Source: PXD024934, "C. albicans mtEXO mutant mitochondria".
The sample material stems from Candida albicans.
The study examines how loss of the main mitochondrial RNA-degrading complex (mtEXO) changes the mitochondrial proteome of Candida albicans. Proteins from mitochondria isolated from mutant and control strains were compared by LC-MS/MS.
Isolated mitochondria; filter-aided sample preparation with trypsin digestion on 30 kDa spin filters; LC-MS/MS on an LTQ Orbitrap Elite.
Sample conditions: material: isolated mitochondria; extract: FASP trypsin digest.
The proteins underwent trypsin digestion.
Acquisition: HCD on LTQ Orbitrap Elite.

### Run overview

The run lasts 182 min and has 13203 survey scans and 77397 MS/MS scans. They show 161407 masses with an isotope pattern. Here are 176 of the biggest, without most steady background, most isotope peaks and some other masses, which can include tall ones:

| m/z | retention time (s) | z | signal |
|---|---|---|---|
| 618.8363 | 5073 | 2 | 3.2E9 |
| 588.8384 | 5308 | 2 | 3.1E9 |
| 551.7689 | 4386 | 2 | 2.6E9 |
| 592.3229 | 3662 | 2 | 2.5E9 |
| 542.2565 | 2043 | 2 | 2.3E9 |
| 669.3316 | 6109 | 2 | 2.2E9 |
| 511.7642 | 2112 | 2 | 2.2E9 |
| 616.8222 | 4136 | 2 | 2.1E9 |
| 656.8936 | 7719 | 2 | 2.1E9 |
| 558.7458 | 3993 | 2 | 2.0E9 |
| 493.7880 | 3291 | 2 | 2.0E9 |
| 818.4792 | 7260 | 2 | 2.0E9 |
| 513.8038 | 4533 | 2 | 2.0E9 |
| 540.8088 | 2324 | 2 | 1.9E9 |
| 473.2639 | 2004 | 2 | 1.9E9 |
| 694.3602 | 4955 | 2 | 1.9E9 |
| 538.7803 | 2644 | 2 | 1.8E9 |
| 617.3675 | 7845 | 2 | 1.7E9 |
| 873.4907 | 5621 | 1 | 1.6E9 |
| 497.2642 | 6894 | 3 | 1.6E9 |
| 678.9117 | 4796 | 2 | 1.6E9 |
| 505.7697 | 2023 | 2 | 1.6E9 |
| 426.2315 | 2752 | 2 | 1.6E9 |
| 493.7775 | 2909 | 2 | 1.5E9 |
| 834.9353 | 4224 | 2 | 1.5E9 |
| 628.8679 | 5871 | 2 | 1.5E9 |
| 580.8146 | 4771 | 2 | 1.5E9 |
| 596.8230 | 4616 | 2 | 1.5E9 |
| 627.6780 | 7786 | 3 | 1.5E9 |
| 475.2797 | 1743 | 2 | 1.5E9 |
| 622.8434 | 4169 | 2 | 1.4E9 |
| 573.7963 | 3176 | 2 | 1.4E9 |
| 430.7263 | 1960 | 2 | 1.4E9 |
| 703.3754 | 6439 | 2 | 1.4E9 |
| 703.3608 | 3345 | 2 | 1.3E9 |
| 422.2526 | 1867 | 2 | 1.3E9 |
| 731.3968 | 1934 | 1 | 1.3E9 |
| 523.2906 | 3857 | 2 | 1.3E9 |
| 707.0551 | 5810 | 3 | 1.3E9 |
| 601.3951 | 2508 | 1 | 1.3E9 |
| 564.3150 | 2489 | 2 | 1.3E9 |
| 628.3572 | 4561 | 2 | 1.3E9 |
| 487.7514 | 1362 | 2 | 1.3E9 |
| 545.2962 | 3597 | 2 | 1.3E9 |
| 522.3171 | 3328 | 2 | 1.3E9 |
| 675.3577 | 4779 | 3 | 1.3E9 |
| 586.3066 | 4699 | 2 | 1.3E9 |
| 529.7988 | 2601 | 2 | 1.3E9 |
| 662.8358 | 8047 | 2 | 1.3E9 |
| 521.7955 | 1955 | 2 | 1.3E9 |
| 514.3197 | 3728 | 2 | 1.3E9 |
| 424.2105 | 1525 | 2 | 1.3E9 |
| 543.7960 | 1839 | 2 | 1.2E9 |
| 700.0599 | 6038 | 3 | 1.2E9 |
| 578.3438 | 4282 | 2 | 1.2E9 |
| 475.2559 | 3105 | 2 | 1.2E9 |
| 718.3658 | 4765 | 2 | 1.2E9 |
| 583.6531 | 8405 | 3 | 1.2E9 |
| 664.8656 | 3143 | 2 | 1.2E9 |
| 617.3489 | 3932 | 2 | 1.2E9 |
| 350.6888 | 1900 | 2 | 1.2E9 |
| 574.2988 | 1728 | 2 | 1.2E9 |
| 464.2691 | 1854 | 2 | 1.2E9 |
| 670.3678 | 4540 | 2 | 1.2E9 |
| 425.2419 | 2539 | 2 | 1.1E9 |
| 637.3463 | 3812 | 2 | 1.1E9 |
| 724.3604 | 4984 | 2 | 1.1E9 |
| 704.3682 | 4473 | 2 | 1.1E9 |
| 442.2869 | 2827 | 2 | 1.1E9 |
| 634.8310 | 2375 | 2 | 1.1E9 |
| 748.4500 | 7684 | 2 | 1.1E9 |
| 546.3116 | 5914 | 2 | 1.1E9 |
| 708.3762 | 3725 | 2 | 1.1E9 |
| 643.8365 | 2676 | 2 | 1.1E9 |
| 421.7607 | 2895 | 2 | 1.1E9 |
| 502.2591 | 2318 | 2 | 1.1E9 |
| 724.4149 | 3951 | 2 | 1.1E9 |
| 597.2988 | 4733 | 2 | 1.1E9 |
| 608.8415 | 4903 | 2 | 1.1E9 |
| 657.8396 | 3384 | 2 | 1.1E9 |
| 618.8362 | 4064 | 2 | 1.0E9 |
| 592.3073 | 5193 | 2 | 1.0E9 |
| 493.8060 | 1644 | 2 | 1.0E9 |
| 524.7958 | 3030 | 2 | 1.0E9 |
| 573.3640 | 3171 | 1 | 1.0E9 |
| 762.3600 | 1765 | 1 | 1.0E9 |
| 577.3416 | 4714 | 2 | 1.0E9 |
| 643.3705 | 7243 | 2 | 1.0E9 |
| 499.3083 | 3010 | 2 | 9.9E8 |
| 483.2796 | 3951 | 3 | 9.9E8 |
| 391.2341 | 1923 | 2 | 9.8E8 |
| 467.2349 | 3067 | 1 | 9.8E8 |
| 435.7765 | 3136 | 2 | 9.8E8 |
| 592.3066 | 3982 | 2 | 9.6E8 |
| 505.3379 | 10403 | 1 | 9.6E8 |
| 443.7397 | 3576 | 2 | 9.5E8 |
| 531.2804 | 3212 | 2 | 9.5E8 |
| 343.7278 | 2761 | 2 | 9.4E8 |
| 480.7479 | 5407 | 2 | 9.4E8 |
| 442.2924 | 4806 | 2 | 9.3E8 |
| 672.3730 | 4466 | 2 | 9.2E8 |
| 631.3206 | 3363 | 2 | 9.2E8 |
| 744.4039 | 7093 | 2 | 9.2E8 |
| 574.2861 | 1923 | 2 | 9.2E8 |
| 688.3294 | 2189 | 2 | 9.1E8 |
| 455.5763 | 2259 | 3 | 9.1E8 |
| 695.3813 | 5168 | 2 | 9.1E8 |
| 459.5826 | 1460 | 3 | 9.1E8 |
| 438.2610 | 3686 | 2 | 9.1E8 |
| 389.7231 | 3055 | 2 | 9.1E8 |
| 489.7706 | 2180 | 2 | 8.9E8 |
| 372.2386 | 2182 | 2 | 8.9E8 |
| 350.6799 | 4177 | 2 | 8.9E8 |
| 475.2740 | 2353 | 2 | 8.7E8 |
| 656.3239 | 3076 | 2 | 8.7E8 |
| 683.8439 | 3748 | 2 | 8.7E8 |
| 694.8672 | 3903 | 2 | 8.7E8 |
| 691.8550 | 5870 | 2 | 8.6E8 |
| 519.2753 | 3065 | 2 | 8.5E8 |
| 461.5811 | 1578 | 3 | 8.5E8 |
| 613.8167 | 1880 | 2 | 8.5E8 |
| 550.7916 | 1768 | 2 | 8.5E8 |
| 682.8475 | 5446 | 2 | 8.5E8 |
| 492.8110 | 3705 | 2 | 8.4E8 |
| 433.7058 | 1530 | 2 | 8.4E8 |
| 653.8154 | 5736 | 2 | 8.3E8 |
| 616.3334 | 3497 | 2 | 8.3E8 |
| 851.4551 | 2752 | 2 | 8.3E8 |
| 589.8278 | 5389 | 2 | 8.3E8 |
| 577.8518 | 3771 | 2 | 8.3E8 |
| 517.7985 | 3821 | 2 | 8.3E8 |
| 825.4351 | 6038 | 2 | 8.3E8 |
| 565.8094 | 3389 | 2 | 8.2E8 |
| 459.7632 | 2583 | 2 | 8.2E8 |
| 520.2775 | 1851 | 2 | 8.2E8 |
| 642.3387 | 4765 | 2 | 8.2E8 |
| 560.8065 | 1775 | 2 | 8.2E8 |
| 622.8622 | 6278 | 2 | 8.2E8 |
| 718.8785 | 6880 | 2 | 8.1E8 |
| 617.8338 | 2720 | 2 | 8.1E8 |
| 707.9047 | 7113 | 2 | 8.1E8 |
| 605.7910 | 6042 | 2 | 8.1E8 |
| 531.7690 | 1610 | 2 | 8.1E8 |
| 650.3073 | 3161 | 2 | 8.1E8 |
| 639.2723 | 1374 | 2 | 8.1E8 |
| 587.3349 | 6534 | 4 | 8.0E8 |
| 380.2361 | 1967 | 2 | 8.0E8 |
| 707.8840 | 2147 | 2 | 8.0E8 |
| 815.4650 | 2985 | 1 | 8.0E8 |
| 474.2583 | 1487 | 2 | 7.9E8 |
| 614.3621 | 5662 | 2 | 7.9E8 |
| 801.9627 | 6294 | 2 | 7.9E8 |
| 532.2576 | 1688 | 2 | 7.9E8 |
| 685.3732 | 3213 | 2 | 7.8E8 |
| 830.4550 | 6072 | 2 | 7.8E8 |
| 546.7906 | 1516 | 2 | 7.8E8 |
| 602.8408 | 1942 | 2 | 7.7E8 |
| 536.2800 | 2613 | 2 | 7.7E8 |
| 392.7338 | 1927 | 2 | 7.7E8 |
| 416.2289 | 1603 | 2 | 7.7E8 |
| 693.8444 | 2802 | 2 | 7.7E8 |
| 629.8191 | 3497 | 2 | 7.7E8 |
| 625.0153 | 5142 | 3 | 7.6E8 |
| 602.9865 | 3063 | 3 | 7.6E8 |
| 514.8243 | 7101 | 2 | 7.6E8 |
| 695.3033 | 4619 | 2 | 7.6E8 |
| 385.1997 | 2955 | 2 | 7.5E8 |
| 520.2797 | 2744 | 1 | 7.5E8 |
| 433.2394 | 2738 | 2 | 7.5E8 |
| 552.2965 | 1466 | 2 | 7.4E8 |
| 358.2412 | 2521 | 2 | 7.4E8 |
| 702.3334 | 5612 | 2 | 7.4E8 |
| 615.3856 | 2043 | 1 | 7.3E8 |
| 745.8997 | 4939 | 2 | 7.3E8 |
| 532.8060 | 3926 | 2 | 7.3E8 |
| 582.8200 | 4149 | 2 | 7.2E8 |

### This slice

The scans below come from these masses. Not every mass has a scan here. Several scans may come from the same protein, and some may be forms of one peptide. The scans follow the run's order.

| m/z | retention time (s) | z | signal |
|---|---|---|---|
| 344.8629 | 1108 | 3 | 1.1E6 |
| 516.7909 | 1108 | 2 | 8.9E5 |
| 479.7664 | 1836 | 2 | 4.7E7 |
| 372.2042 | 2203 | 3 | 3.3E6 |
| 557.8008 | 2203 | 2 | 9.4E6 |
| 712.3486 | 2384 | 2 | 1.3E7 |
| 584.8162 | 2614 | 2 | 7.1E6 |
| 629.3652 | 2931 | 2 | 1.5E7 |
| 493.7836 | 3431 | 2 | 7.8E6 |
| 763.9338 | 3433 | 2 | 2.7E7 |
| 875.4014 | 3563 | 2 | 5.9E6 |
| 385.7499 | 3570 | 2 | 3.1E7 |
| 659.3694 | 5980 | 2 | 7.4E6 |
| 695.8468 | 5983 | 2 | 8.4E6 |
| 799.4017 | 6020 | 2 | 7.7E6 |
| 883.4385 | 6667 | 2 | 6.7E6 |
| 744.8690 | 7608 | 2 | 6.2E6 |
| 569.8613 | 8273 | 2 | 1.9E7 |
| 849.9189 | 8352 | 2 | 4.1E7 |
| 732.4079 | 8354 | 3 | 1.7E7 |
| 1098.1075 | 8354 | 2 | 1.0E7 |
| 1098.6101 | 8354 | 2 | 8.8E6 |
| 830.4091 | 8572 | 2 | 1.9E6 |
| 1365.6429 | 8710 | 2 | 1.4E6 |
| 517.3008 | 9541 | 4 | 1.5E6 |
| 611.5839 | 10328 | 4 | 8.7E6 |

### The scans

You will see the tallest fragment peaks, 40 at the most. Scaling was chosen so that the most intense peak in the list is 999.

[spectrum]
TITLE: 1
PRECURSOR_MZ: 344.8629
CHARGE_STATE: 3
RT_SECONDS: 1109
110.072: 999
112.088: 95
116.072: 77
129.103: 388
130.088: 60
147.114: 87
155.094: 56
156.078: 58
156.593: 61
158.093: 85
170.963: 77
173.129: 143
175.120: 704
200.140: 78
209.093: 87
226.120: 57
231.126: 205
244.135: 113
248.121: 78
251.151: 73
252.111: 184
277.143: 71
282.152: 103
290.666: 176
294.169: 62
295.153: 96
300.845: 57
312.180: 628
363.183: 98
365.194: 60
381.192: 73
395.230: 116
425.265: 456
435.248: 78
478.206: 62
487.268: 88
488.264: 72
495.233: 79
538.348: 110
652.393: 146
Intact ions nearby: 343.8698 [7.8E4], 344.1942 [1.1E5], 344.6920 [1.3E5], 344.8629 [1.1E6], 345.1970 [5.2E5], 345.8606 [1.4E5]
Leading candidate: DKHNIIHR, 0.98
Matched peaks: {"110.07": "immonium H", "112.09": "immonium R-NH3", "156.59": "y2²⁺", "158.09": "y1-NH3", "175.12": "y1", "226.12": "b2-H2O", "248.12": "b4²⁺", "251.15": "internal IH", "252.11": "internal HN", "294.17": "y2-H2O", "295.15": "y2-NH3", "312.18": "y2", "363.18": "b3-H2O", "365.19": "internal HNI", "381.19": "b3", "395.23": "y6²⁺", "425.27": "y3", "478.21": "b4-NH3", "495.23": "b4", "538.35": "y4", "652.39": "y5"}

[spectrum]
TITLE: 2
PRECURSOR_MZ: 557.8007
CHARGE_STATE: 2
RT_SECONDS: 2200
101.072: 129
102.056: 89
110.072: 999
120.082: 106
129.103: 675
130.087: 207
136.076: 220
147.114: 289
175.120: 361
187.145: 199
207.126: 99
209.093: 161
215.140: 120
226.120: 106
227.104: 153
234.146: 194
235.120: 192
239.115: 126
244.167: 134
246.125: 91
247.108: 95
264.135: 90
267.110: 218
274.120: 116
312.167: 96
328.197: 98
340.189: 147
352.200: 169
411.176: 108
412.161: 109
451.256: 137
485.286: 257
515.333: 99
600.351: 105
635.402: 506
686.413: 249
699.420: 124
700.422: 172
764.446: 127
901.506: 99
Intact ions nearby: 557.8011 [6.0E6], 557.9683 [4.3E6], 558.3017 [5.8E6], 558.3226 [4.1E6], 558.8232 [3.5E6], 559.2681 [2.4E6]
Leading candidate: QYHPEILSK, 0.90
Matched peaks: {"101.07": "a1", "102.06": "immonium E", "110.07": "immonium H", "129.10": "y1-H2O", "130.09": "y1-NH3", "136.08": "immonium Y", "147.11": "y1", "234.15": "y2", "264.14": "a2", "274.12": "b2-H2O", "340.19": "internal PEI", "411.18": "b3-H2O", "412.16": "b3-NH3", "686.41": "y6"}
Probably mixed in: TLHEPHILR (2+, m/z 558.32): y1 175.12, b2 215.14, b3 352.20, y5 635.40, y6 764.45, y7 901.51

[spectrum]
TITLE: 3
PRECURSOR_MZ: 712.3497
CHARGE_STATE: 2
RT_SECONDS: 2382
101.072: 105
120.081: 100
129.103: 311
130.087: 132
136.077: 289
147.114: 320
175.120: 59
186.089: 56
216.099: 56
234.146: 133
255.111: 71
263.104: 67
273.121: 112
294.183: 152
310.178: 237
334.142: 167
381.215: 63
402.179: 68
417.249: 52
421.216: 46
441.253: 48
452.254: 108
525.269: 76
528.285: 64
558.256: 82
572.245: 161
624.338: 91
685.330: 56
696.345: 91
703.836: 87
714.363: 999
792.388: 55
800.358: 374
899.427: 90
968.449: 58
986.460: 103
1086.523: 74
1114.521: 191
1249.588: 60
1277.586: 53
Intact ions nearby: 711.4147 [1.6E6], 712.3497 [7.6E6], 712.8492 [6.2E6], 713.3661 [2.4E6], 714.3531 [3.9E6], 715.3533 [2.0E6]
Leading candidate: RGENDIDVSQYK, 0.99
Matched peaks: {"101.07": "immonium Q", "129.10": "y1-H2O", "130.09": "y1-NH3", "136.08": "immonium Y", "147.11": "y1", "216.10": "internal SQ", "310.18": "y2", "525.27": "y4", "572.25": "b5", "624.34": "y5", "685.33": "b6", "703.84": "p-NH3²⁺", "800.36": "b7", "899.43": "b8", "968.45": "b9-H2O", "986.46": "b9", "1086.52": "a10", "1114.52": "b10", "1249.59": "a11", "1277.59": "b11"}

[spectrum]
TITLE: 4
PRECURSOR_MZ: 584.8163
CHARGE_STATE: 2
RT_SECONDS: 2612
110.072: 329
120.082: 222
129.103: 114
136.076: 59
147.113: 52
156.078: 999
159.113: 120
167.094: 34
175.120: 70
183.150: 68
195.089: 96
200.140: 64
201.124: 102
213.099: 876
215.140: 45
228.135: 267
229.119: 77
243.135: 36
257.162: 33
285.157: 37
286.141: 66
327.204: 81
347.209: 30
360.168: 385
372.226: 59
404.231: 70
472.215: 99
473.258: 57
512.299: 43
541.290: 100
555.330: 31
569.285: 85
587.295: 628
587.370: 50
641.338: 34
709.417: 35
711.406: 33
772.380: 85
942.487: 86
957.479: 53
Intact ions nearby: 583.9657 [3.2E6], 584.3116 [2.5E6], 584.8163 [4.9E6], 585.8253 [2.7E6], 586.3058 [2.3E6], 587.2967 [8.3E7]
Leading candidate: IENTPELPQK, 0.40
Matched peaks: {"129.10": "y1-H2O", "147.11": "y1", "215.14": "a2", "243.14": "b2", "257.16": "y2-H2O", "372.23": "y3", "711.41": "y6"}

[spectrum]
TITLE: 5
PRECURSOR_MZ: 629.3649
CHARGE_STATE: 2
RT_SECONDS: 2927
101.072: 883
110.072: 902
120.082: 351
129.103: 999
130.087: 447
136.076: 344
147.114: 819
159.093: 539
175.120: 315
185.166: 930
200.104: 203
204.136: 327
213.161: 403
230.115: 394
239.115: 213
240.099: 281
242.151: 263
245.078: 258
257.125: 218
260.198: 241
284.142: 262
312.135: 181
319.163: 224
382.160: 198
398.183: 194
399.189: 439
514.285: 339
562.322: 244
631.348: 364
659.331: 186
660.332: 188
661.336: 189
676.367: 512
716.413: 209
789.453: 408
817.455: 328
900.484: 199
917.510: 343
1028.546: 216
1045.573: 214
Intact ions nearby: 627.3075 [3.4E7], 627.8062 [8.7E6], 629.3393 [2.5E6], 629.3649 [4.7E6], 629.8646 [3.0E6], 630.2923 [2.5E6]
Leading candidate: VLQQINSTNLK, 0.99
Matched peaks: {"101.07": "immonium Q", "129.10": "y1-H2O", "130.09": "y1-NH3", "147.11": "y1", "185.17": "a2", "213.16": "b2", "260.20": "y2", "514.29": "y9-H2O²⁺", "562.32": "y5", "676.37": "y6", "789.45": "y7", "900.48": "y8-NH3", "917.51": "y8", "1028.55": "y9-NH3", "1045.57": "y9"}

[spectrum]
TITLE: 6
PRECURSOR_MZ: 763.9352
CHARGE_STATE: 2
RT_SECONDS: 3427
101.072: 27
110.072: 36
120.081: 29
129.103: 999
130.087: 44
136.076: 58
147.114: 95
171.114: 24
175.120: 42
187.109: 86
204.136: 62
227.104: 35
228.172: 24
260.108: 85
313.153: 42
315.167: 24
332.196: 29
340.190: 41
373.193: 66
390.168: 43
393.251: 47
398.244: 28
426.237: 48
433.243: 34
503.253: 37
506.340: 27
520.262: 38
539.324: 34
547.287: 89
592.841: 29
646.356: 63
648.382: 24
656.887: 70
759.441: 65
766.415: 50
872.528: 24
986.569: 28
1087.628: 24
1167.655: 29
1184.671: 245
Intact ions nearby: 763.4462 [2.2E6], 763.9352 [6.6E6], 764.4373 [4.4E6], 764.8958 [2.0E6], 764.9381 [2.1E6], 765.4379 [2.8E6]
Leading candidate: DVKPTNILVNTQGK, 0.99
Matched peaks: {"101.07": "immonium Q", "129.10": "y1-H2O", "130.09": "y1-NH3", "147.11": "y1", "187.11": "a2", "204.14": "y2", "313.15": "internal PTN", "315.17": "y3-NH3", "332.20": "y3", "426.24": "internal PTNI", "433.24": "y4", "539.32": "internal PTNIL", "547.29": "y5", "592.84": "y11²⁺", "646.36": "y6", "656.89": "y12²⁺", "759.44": "y7", "872.53": "y8", "986.57": "y9", "1087.63": "y10", "1167.66": "y11-NH3", "1184.67": "y11"}

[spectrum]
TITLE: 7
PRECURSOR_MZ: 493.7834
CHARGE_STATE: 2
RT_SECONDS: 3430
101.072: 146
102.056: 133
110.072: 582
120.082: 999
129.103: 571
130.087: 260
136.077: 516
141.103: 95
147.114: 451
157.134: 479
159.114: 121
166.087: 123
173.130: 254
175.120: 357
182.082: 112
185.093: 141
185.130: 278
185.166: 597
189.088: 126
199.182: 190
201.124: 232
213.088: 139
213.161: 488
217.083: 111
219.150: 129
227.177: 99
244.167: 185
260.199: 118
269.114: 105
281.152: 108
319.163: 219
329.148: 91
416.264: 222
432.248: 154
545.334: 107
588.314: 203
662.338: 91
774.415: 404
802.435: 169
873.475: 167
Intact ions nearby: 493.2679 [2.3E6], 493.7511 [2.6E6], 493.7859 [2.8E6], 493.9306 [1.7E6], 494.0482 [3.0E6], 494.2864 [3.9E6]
Leading candidate: LAEQLLGDK, 0.99
Matched peaks: {"101.07": "immonium Q", "102.06": "immonium E", "129.10": "y1-H2O", "130.09": "y1-NH3", "147.11": "y1", "157.13": "a2", "185.13": "b2", "319.16": "y3", "329.15": "internal AEQ", "432.25": "y4", "545.33": "y5", "802.44": "y7", "873.48": "y8"}

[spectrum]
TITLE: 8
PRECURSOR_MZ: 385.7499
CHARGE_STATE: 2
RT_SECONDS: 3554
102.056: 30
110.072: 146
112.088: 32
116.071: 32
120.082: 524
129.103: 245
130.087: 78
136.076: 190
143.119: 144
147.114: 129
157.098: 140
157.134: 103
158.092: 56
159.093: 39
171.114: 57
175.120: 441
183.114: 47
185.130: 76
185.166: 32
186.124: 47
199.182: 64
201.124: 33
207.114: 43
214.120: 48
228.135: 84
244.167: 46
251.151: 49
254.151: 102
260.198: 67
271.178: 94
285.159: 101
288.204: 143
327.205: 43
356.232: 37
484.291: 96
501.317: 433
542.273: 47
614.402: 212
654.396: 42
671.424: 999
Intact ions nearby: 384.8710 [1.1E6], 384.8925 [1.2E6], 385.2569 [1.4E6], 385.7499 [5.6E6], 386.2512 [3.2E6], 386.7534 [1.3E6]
Leading candidate: VGIRTPK, 0.99
Matched peaks: {"112.09": "immonium R-NH3", "129.10": "a2", "130.09": "y1-NH3", "143.12": "internal GI-CO", "147.11": "y1", "157.10": "b2", "171.11": "internal GI", "244.17": "y2", "327.21": "y3-H2O", "484.29": "y4-NH3", "501.32": "y4", "614.40": "y5", "654.40": "y6-NH3", "671.42": "y6"}

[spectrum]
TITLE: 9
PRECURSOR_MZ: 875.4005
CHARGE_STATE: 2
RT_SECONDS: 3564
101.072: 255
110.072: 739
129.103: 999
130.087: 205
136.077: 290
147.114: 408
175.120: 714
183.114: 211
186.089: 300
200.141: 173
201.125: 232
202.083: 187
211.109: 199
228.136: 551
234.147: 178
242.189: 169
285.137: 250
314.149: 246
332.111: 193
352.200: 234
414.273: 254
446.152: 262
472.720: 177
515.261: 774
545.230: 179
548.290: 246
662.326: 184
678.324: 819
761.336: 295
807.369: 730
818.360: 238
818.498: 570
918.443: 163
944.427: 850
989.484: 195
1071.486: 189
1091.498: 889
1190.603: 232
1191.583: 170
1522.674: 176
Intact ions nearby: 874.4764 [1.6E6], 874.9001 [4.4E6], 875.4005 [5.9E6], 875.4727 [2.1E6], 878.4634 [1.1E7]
Leading candidate: INSDEVFHEYPNER at M+1, 0.99
Matched peaks: {"110.07": "immonium H", "136.08": "immonium Y", "175.12": "y1", "200.14": "a2", "202.08": "internal NS", "211.11": "b2-NH3", "228.14": "b2", "285.14": "internal FH", "332.11": "internal SDE", "446.15": "internal NSDE", "472.72": "y7²⁺", "515.26": "y4", "678.32": "y5", "761.34": "y12²⁺", "807.37": "y6", "818.36": "y13²⁺", "944.43": "y7", "1071.49": "b9", "1091.50": "y8"}

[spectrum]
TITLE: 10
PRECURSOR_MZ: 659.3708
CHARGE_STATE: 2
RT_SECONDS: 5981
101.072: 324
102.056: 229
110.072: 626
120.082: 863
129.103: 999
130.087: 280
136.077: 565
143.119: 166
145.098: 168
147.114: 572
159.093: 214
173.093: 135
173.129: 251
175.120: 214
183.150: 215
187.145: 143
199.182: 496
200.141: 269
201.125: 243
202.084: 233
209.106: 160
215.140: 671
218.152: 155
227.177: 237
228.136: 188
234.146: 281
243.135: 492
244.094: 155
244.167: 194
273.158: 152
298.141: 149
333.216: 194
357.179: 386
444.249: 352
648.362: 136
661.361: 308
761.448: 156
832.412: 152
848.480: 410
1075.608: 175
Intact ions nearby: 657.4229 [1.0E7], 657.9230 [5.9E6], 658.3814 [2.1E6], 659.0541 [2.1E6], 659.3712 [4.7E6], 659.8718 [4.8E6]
Leading candidate: LENLSLDSIVSK, 0.99
Matched peaks: {"102.06": "immonium E", "129.10": "y1-H2O", "130.09": "y1-NH3", "147.11": "y1", "215.14": "a2", "234.15": "y2", "243.14": "b2", "333.22": "y3", "357.18": "b3", "648.36": "y6", "761.45": "y7", "848.48": "y8", "1075.61": "y10"}

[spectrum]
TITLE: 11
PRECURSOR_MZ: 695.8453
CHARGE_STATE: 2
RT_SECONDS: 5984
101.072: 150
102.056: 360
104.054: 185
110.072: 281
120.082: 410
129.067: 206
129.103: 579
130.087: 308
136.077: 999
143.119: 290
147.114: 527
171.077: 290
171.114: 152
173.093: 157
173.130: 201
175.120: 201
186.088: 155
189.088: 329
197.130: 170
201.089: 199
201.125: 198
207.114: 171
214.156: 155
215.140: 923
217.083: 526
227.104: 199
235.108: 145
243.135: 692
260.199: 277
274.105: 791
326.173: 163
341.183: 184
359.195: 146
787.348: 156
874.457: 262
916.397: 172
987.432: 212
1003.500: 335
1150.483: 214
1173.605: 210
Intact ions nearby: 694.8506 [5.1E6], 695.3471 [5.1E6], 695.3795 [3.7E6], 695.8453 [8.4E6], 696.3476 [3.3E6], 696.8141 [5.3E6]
Leading candidate: TDGLENELEELK at M+1, 0.99
Matched peaks: {"102.06": "immonium E", "129.10": "y1-H2O", "130.09": "y1-NH3", "147.11": "y1", "189.09": "a2", "217.08": "b2", "260.20": "y2", "274.11": "b3", "874.46": "y7", "1003.50": "y8", "1173.61": "y10"}

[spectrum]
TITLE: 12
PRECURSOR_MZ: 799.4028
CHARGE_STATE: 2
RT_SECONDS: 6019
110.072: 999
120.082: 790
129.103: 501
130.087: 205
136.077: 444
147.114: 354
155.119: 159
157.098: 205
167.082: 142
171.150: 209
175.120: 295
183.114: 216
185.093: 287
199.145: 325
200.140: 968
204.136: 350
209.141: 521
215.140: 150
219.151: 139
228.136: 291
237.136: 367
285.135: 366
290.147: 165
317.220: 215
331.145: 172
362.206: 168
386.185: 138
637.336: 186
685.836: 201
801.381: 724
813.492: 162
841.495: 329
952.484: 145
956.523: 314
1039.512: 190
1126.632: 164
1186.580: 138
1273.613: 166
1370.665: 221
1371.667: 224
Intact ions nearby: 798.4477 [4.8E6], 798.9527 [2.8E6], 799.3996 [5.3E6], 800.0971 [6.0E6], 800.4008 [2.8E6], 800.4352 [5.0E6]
Leading candidate: NLPSFSSEVFQTNK, 0.99
Matched peaks: {"120.08": "immonium F", "129.10": "y1-H2O", "130.09": "y1-NH3", "147.11": "y1", "200.14": "a2", "228.14": "b2", "362.21": "y3", "637.34": "y5", "685.84": "y12²⁺", "952.48": "y8", "1039.51": "y9", "1186.58": "y10", "1273.61": "y11", "1370.67": "y12", "1371.67": "y12 M+1"}

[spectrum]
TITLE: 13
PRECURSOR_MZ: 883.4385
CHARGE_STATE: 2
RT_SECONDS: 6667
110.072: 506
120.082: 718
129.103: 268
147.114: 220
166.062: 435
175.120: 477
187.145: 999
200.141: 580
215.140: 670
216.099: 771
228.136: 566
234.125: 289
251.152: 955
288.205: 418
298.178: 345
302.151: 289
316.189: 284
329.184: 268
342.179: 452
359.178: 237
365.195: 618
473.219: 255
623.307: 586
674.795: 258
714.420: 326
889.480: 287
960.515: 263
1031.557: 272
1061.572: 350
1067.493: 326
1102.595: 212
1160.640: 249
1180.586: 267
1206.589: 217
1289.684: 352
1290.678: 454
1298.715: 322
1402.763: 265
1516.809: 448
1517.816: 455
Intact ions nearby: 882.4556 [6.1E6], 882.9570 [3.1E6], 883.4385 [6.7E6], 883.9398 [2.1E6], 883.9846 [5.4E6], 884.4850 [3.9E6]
Leading candidate: NINMLIIDSEPYSEK, 0.99
Matched peaks: {"129.10": "y1-H2O", "147.11": "y1", "200.14": "a2", "228.14": "b2", "342.18": "b3", "473.22": "b4", "623.31": "y5", "1067.49": "y9", "1180.59": "y10"}

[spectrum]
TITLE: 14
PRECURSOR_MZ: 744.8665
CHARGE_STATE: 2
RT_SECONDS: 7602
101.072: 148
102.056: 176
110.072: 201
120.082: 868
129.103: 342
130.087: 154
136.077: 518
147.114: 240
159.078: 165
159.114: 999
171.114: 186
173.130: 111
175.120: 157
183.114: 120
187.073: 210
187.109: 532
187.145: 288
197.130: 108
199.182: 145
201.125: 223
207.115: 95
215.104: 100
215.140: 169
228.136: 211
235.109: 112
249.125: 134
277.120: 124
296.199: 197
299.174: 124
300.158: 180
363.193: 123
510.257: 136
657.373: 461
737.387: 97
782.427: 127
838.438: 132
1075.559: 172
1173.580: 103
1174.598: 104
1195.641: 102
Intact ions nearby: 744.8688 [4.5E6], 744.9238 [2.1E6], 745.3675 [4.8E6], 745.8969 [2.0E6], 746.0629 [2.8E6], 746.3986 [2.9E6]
Leading candidate: SVESTFTNLFSEK, 0.99
Matched peaks: {"102.06": "immonium E", "120.08": "immonium F", "129.10": "y1-H2O", "130.09": "y1-NH3", "147.11": "y1", "159.11": "a2", "187.11": "b2", "363.19": "y3", "510.26": "y4", "737.39": "y6", "838.44": "y7", "1173.58": "y10"}

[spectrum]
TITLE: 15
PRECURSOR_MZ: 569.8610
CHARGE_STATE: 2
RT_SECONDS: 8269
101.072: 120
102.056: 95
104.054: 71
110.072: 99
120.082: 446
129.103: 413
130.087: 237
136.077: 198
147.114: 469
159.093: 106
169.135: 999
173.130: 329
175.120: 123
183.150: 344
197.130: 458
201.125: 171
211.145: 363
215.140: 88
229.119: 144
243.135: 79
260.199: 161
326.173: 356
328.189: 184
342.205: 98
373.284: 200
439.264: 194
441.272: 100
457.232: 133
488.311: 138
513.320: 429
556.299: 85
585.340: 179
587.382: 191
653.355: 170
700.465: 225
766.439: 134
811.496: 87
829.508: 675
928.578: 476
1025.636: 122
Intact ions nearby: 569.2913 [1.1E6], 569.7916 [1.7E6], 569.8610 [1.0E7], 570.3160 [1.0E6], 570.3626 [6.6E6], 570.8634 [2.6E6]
Leading candidate: LPVEIVDLLK, 0.99
Matched peaks: {"102.06": "immonium E", "129.10": "y1-H2O", "130.09": "y1-NH3", "147.11": "y1", "169.14": "internal PV-CO", "183.15": "a2", "197.13": "internal PV", "201.13": "internal VE-CO", "211.15": "b2", "215.14": "internal EI-CO", "229.12": "internal VE", "243.14": "internal EI", "260.20": "y2", "326.17": "internal PVE", "328.19": "internal IVD", "342.21": "internal VEI", "373.28": "y3", "441.27": "internal VEIV", "457.23": "internal EIVD", "488.31": "y4", "513.32": "y9²⁺", "587.38": "y5", "653.36": "internal PVEIVD", "700.47": "y6", "766.44": "b7", "811.50": "y7-H2O", "829.51": "y7", "928.58": "y8", "1025.64": "y9"}

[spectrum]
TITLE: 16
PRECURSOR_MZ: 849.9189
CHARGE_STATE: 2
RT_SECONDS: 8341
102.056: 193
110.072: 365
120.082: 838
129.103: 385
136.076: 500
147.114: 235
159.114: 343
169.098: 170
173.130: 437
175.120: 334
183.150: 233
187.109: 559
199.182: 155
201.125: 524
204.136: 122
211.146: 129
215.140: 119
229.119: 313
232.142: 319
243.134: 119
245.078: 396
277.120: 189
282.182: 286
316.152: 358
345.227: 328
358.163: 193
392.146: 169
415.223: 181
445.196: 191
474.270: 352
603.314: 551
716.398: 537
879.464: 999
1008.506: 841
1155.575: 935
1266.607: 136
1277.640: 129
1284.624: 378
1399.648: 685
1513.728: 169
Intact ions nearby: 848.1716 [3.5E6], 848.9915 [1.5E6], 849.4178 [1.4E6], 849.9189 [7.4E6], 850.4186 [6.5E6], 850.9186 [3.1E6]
Leading candidate: VSLDEFEYLEELGR, 0.99
Matched peaks: {"102.06": "immonium E", "120.08": "immonium F", "136.08": "immonium Y", "159.11": "a2", "169.10": "b2-H2O", "173.13": "internal SL-CO", "175.12": "y1", "187.11": "b2", "201.13": "internal SL", "215.14": "internal LE-CO", "229.12": "internal LD", "232.14": "y2", "243.13": "internal LE", "245.08": "internal DE", "277.12": "internal EF", "282.18": "b3-H2O", "316.15": "internal SLD", "345.23": "y3", "358.16": "internal LDE", "392.15": "internal DEF", "415.22": "b4", "445.20": "internal SLDE", "474.27": "y4", "603.31": "y5", "716.40": "y6", "879.46": "y7", "1008.51": "y8", "1155.58": "y9", "1266.61": "y10-H2O", "1284.62": "y10", "1399.65": "y11"}

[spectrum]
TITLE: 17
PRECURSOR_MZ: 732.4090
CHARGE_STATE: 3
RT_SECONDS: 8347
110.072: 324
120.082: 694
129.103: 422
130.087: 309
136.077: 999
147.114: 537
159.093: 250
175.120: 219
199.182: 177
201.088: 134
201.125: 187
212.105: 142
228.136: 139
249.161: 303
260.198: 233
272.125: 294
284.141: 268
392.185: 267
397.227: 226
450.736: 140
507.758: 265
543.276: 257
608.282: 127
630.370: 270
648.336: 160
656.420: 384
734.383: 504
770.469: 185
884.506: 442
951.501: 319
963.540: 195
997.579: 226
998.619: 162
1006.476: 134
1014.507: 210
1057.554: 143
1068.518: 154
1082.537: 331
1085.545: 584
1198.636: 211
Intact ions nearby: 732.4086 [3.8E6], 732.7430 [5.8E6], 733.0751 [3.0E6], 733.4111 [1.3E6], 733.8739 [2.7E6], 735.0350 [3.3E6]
Leading candidate: NPDLRPSYAALLNNPWLIK, 0.99
Matched peaks: {"129.10": "y1-H2O", "130.09": "y1-NH3", "136.08": "immonium Y", "147.11": "y1", "159.09": "immonium W", "212.11": "b2", "228.14": "internal LN", "260.20": "y2", "284.14": "internal PW", "397.23": "internal PWL", "507.76": "b9²⁺", "543.28": "b10²⁺", "656.42": "y5", "770.47": "y6", "884.51": "y7", "1014.51": "b9", "1057.55": "a10", "1068.52": "b10-NH3", "1085.55": "b10", "1198.64": "b11"}

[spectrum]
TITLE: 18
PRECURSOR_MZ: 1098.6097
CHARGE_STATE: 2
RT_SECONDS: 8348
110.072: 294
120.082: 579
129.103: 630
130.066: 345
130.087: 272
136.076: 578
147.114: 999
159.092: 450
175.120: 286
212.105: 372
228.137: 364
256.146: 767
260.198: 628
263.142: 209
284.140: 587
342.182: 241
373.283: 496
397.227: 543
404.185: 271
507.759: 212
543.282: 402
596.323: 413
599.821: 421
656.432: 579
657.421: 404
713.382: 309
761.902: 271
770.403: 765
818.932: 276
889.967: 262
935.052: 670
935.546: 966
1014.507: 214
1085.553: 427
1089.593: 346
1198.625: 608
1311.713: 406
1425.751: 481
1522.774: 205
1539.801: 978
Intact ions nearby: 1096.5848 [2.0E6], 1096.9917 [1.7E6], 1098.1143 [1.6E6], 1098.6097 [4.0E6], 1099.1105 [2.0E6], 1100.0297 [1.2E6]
Leading candidate: NPDLRPSYAALLNNPWLIK at M+1, 0.99
Matched peaks: {"129.10": "y1-H2O", "130.09": "y1-NH3", "136.08": "immonium Y", "147.11": "y1", "159.09": "immonium W", "212.11": "b2", "228.14": "internal LN", "256.15": "internal PW-CO", "260.20": "y2", "284.14": "internal PW", "342.18": "internal LNN", "373.28": "y3", "397.23": "internal PWL", "507.76": "b9²⁺", "543.28": "b10²⁺", "596.32": "b5", "599.82": "b11²⁺", "713.38": "b13²⁺", "761.90": "b14-NH3²⁺", "770.40": "b14²⁺", "818.93": "b15²⁺", "935.05": "y16²⁺", "935.55": "y16²⁺ M+1", "1014.51": "b9", "1085.55": "b10", "1089.59": "p-NH3²⁺", "1198.63": "b11", "1311.71": "b12", "1425.75": "b13", "1522.77": "b14-NH3", "1539.80": "b14"}

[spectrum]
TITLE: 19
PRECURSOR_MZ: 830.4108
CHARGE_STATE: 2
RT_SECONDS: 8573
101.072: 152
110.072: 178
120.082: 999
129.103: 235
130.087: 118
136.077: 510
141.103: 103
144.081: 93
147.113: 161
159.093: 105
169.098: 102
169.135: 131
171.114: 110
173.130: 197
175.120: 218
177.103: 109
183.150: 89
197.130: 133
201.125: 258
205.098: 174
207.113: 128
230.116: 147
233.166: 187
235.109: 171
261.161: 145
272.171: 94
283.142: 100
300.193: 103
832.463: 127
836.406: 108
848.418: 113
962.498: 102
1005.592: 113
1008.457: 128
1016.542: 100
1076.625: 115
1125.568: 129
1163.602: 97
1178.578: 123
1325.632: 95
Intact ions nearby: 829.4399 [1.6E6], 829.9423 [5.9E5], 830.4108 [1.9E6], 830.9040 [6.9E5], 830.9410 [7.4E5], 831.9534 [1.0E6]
Leading candidate: FSVFGLGDSQYWPR at M+1, 0.99
Matched peaks: {"101.07": "immonium Q", "120.08": "immonium F", "136.08": "immonium Y", "159.09": "immonium W", "171.11": "internal GL", "175.12": "y1", "177.10": "internal FG-CO", "205.10": "internal FG", "207.11": "a2", "235.11": "b2", "272.17": "y2", "836.41": "y6", "1008.46": "y8", "1178.58": "y10", "1325.63": "y11"}

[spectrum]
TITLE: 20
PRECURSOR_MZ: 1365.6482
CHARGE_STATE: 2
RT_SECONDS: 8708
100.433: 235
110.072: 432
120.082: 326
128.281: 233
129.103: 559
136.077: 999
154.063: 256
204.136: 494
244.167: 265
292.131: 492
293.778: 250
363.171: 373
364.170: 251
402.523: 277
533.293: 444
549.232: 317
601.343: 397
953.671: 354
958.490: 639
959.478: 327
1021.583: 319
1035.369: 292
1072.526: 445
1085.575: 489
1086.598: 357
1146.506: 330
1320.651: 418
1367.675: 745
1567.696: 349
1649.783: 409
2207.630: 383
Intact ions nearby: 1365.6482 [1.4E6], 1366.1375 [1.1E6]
Leading candidate: YQAADIC[+57.0215]TQIMNTFNPNDVESIGK at M+1, 0.80 or YQAADIC[+57.0215]TQIMN[+0.9840]TFNPNDVESIGK, 0.05
A deamidated peptide is hard to tell from a heavier isotope of the unmodified one.
Matched peaks (first sequence): {"120.08": "immonium F", "129.10": "y1-H2O", "136.08": "immonium Y", "204.14": "y2", "292.13": "b2", "363.17": "b3", "533.29": "y5", "549.23": "b5", "958.49": "y9", "1072.53": "y10", "1320.65": "y12"}

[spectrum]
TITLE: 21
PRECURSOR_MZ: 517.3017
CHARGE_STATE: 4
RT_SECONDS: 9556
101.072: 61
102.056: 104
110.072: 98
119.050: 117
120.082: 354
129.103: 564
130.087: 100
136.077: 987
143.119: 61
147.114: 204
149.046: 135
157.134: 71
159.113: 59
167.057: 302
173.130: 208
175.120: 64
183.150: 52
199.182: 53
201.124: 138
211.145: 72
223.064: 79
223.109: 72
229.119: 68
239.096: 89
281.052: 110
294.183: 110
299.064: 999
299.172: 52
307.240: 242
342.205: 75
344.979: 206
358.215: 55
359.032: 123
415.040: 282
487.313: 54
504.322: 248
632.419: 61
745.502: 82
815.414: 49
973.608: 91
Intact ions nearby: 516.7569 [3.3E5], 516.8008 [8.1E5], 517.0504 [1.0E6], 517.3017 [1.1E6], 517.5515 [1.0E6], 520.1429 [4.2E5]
Leading candidate: YSIKEDEILDILKPLFK at M+2, 0.90
Matched peaks: {"102.06": "immonium E", "120.08": "immonium F", "129.10": "y1-H2O", "130.09": "y1-NH3", "136.08": "immonium Y", "147.11": "y1", "223.11": "a2", "294.18": "y2", "342.21": "internal ILD", "358.22": "internal PLF", "487.31": "y8²⁺", "504.32": "y4", "632.42": "y5", "745.50": "y6", "973.61": "y8"}

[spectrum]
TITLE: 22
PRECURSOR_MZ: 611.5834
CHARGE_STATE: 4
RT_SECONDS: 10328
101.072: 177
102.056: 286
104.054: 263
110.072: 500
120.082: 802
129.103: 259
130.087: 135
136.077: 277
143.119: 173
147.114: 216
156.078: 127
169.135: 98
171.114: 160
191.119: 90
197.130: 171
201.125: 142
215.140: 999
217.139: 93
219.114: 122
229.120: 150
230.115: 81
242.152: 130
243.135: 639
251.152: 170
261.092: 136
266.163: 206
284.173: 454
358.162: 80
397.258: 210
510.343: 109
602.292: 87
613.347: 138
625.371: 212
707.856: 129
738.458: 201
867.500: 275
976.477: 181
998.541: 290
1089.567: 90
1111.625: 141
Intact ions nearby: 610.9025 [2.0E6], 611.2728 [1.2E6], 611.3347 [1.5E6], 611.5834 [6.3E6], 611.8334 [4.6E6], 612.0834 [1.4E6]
Leading candidate: LELDENKFTQILMELDILHK at M+1, 0.98
Matched peaks: {"101.07": "immonium Q", "102.06": "immonium E", "104.05": "immonium M", "110.07": "immonium H", "120.08": "immonium F", "129.10": "y1-H2O", "130.09": "y1-NH3", "147.11": "y1", "201.13": "internal LD-CO", "215.14": "a2", "229.12": "internal LD", "230.12": "internal TQ", "242.15": "internal QI", "243.14": "b2", "251.15": "internal LH", "261.09": "internal ME", "266.16": "y2-H2O", "284.17": "y2", "358.16": "internal ELD", "397.26": "y3", "510.34": "y4", "625.37": "y5", "738.46": "y6", "867.50": "y7", "998.54": "y8", "1111.63": "y9"}

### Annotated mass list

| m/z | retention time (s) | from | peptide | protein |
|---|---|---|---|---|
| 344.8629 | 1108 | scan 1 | DKHNIIHR | PBS2 |
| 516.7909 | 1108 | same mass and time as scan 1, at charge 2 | DKHNIIHR | PBS2 |
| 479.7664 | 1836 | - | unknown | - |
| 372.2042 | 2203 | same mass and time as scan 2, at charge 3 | QYHPEILSK | AMS1 |
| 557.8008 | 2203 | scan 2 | QYHPEILSK | AMS1 |
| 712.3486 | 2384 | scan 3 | RGENDIDVSQYK | AMS1 |
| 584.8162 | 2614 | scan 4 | IENTPELPQK (only a guess) | ECM17, if the peptide is right |
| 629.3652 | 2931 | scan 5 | VLQQINSTNLK | ECM17 |
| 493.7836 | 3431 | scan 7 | LAEQLLGDK | AMS1 |
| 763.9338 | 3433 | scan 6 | DVKPTNILVNTQGK | PBS2 |
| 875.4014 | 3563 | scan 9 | INSDEVFHEYPNER at M+1 | AMS1 |
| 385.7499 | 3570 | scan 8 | VGIRTPK | AMS1 |
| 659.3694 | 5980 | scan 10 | LENLSLDSIVSK | ECM17 |
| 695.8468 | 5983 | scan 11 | TDGLENELEELK at M+1 | AMS1 |
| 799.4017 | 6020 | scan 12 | NLPSFSSEVFQTNK | ECM17 |
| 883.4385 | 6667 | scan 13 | NINMLIIDSEPYSEK | ECM17 |
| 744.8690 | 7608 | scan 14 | SVESTFTNLFSEK | ECM17 |
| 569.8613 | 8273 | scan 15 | LPVEIVDLLK | ECM17 |
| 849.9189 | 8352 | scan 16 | VSLDEFEYLEELGR | PBS2 |
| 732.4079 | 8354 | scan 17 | NPDLRPSYAALLNNPWLIK | PBS2 |
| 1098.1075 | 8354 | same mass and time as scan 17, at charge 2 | NPDLRPSYAALLNNPWLIK | PBS2 |
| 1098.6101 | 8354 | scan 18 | NPDLRPSYAALLNNPWLIK at M+1 | PBS2 |
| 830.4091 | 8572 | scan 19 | FSVFGLGDSQYWPR at M+1 | ECM17 |
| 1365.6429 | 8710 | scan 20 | YQAADIC[+57.0215]TQIMNTFNPNDVESIGK at M+1 (uncertain) | AMS1 |
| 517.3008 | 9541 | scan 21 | YSIKEDEILDILKPLFK at M+2 | ECM17 |
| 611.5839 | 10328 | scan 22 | LELDENKFTQILMELDILHK at M+1 | PBS2 |

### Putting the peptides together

- Scans 1, 6, 16, 17, 18 and 22: 5 peptides of mitogen-activated protein kinase kinase (PBS2, A0A1D8PKE2). These scans cover residues 199-212, 237-256, 319-340 and 448-466 of its 545 residues.
- Scans 2, 3, 7, 8, 9, 11 and 20: 7 peptides of alpha-mannosidase (AMS1, Q5AF38). These scans cover residues 223-246, 250-272, 333-341, 692-698, 1059-1070 and 1113-1124 of its 1155 residues.
- Scans 5, 10, 12, 13, 14, 15, 19 and 21: 8 peptides of Sulfite reductase [NADPH] subunit beta (ECM17, A0A1D8PHL8). These scans cover residues 28-40, 85-98, 176-187, 357-367, 442-451, 500-514, 764-777 and 1382-1398 of its 1437 residues. Scan 4 may belong here too.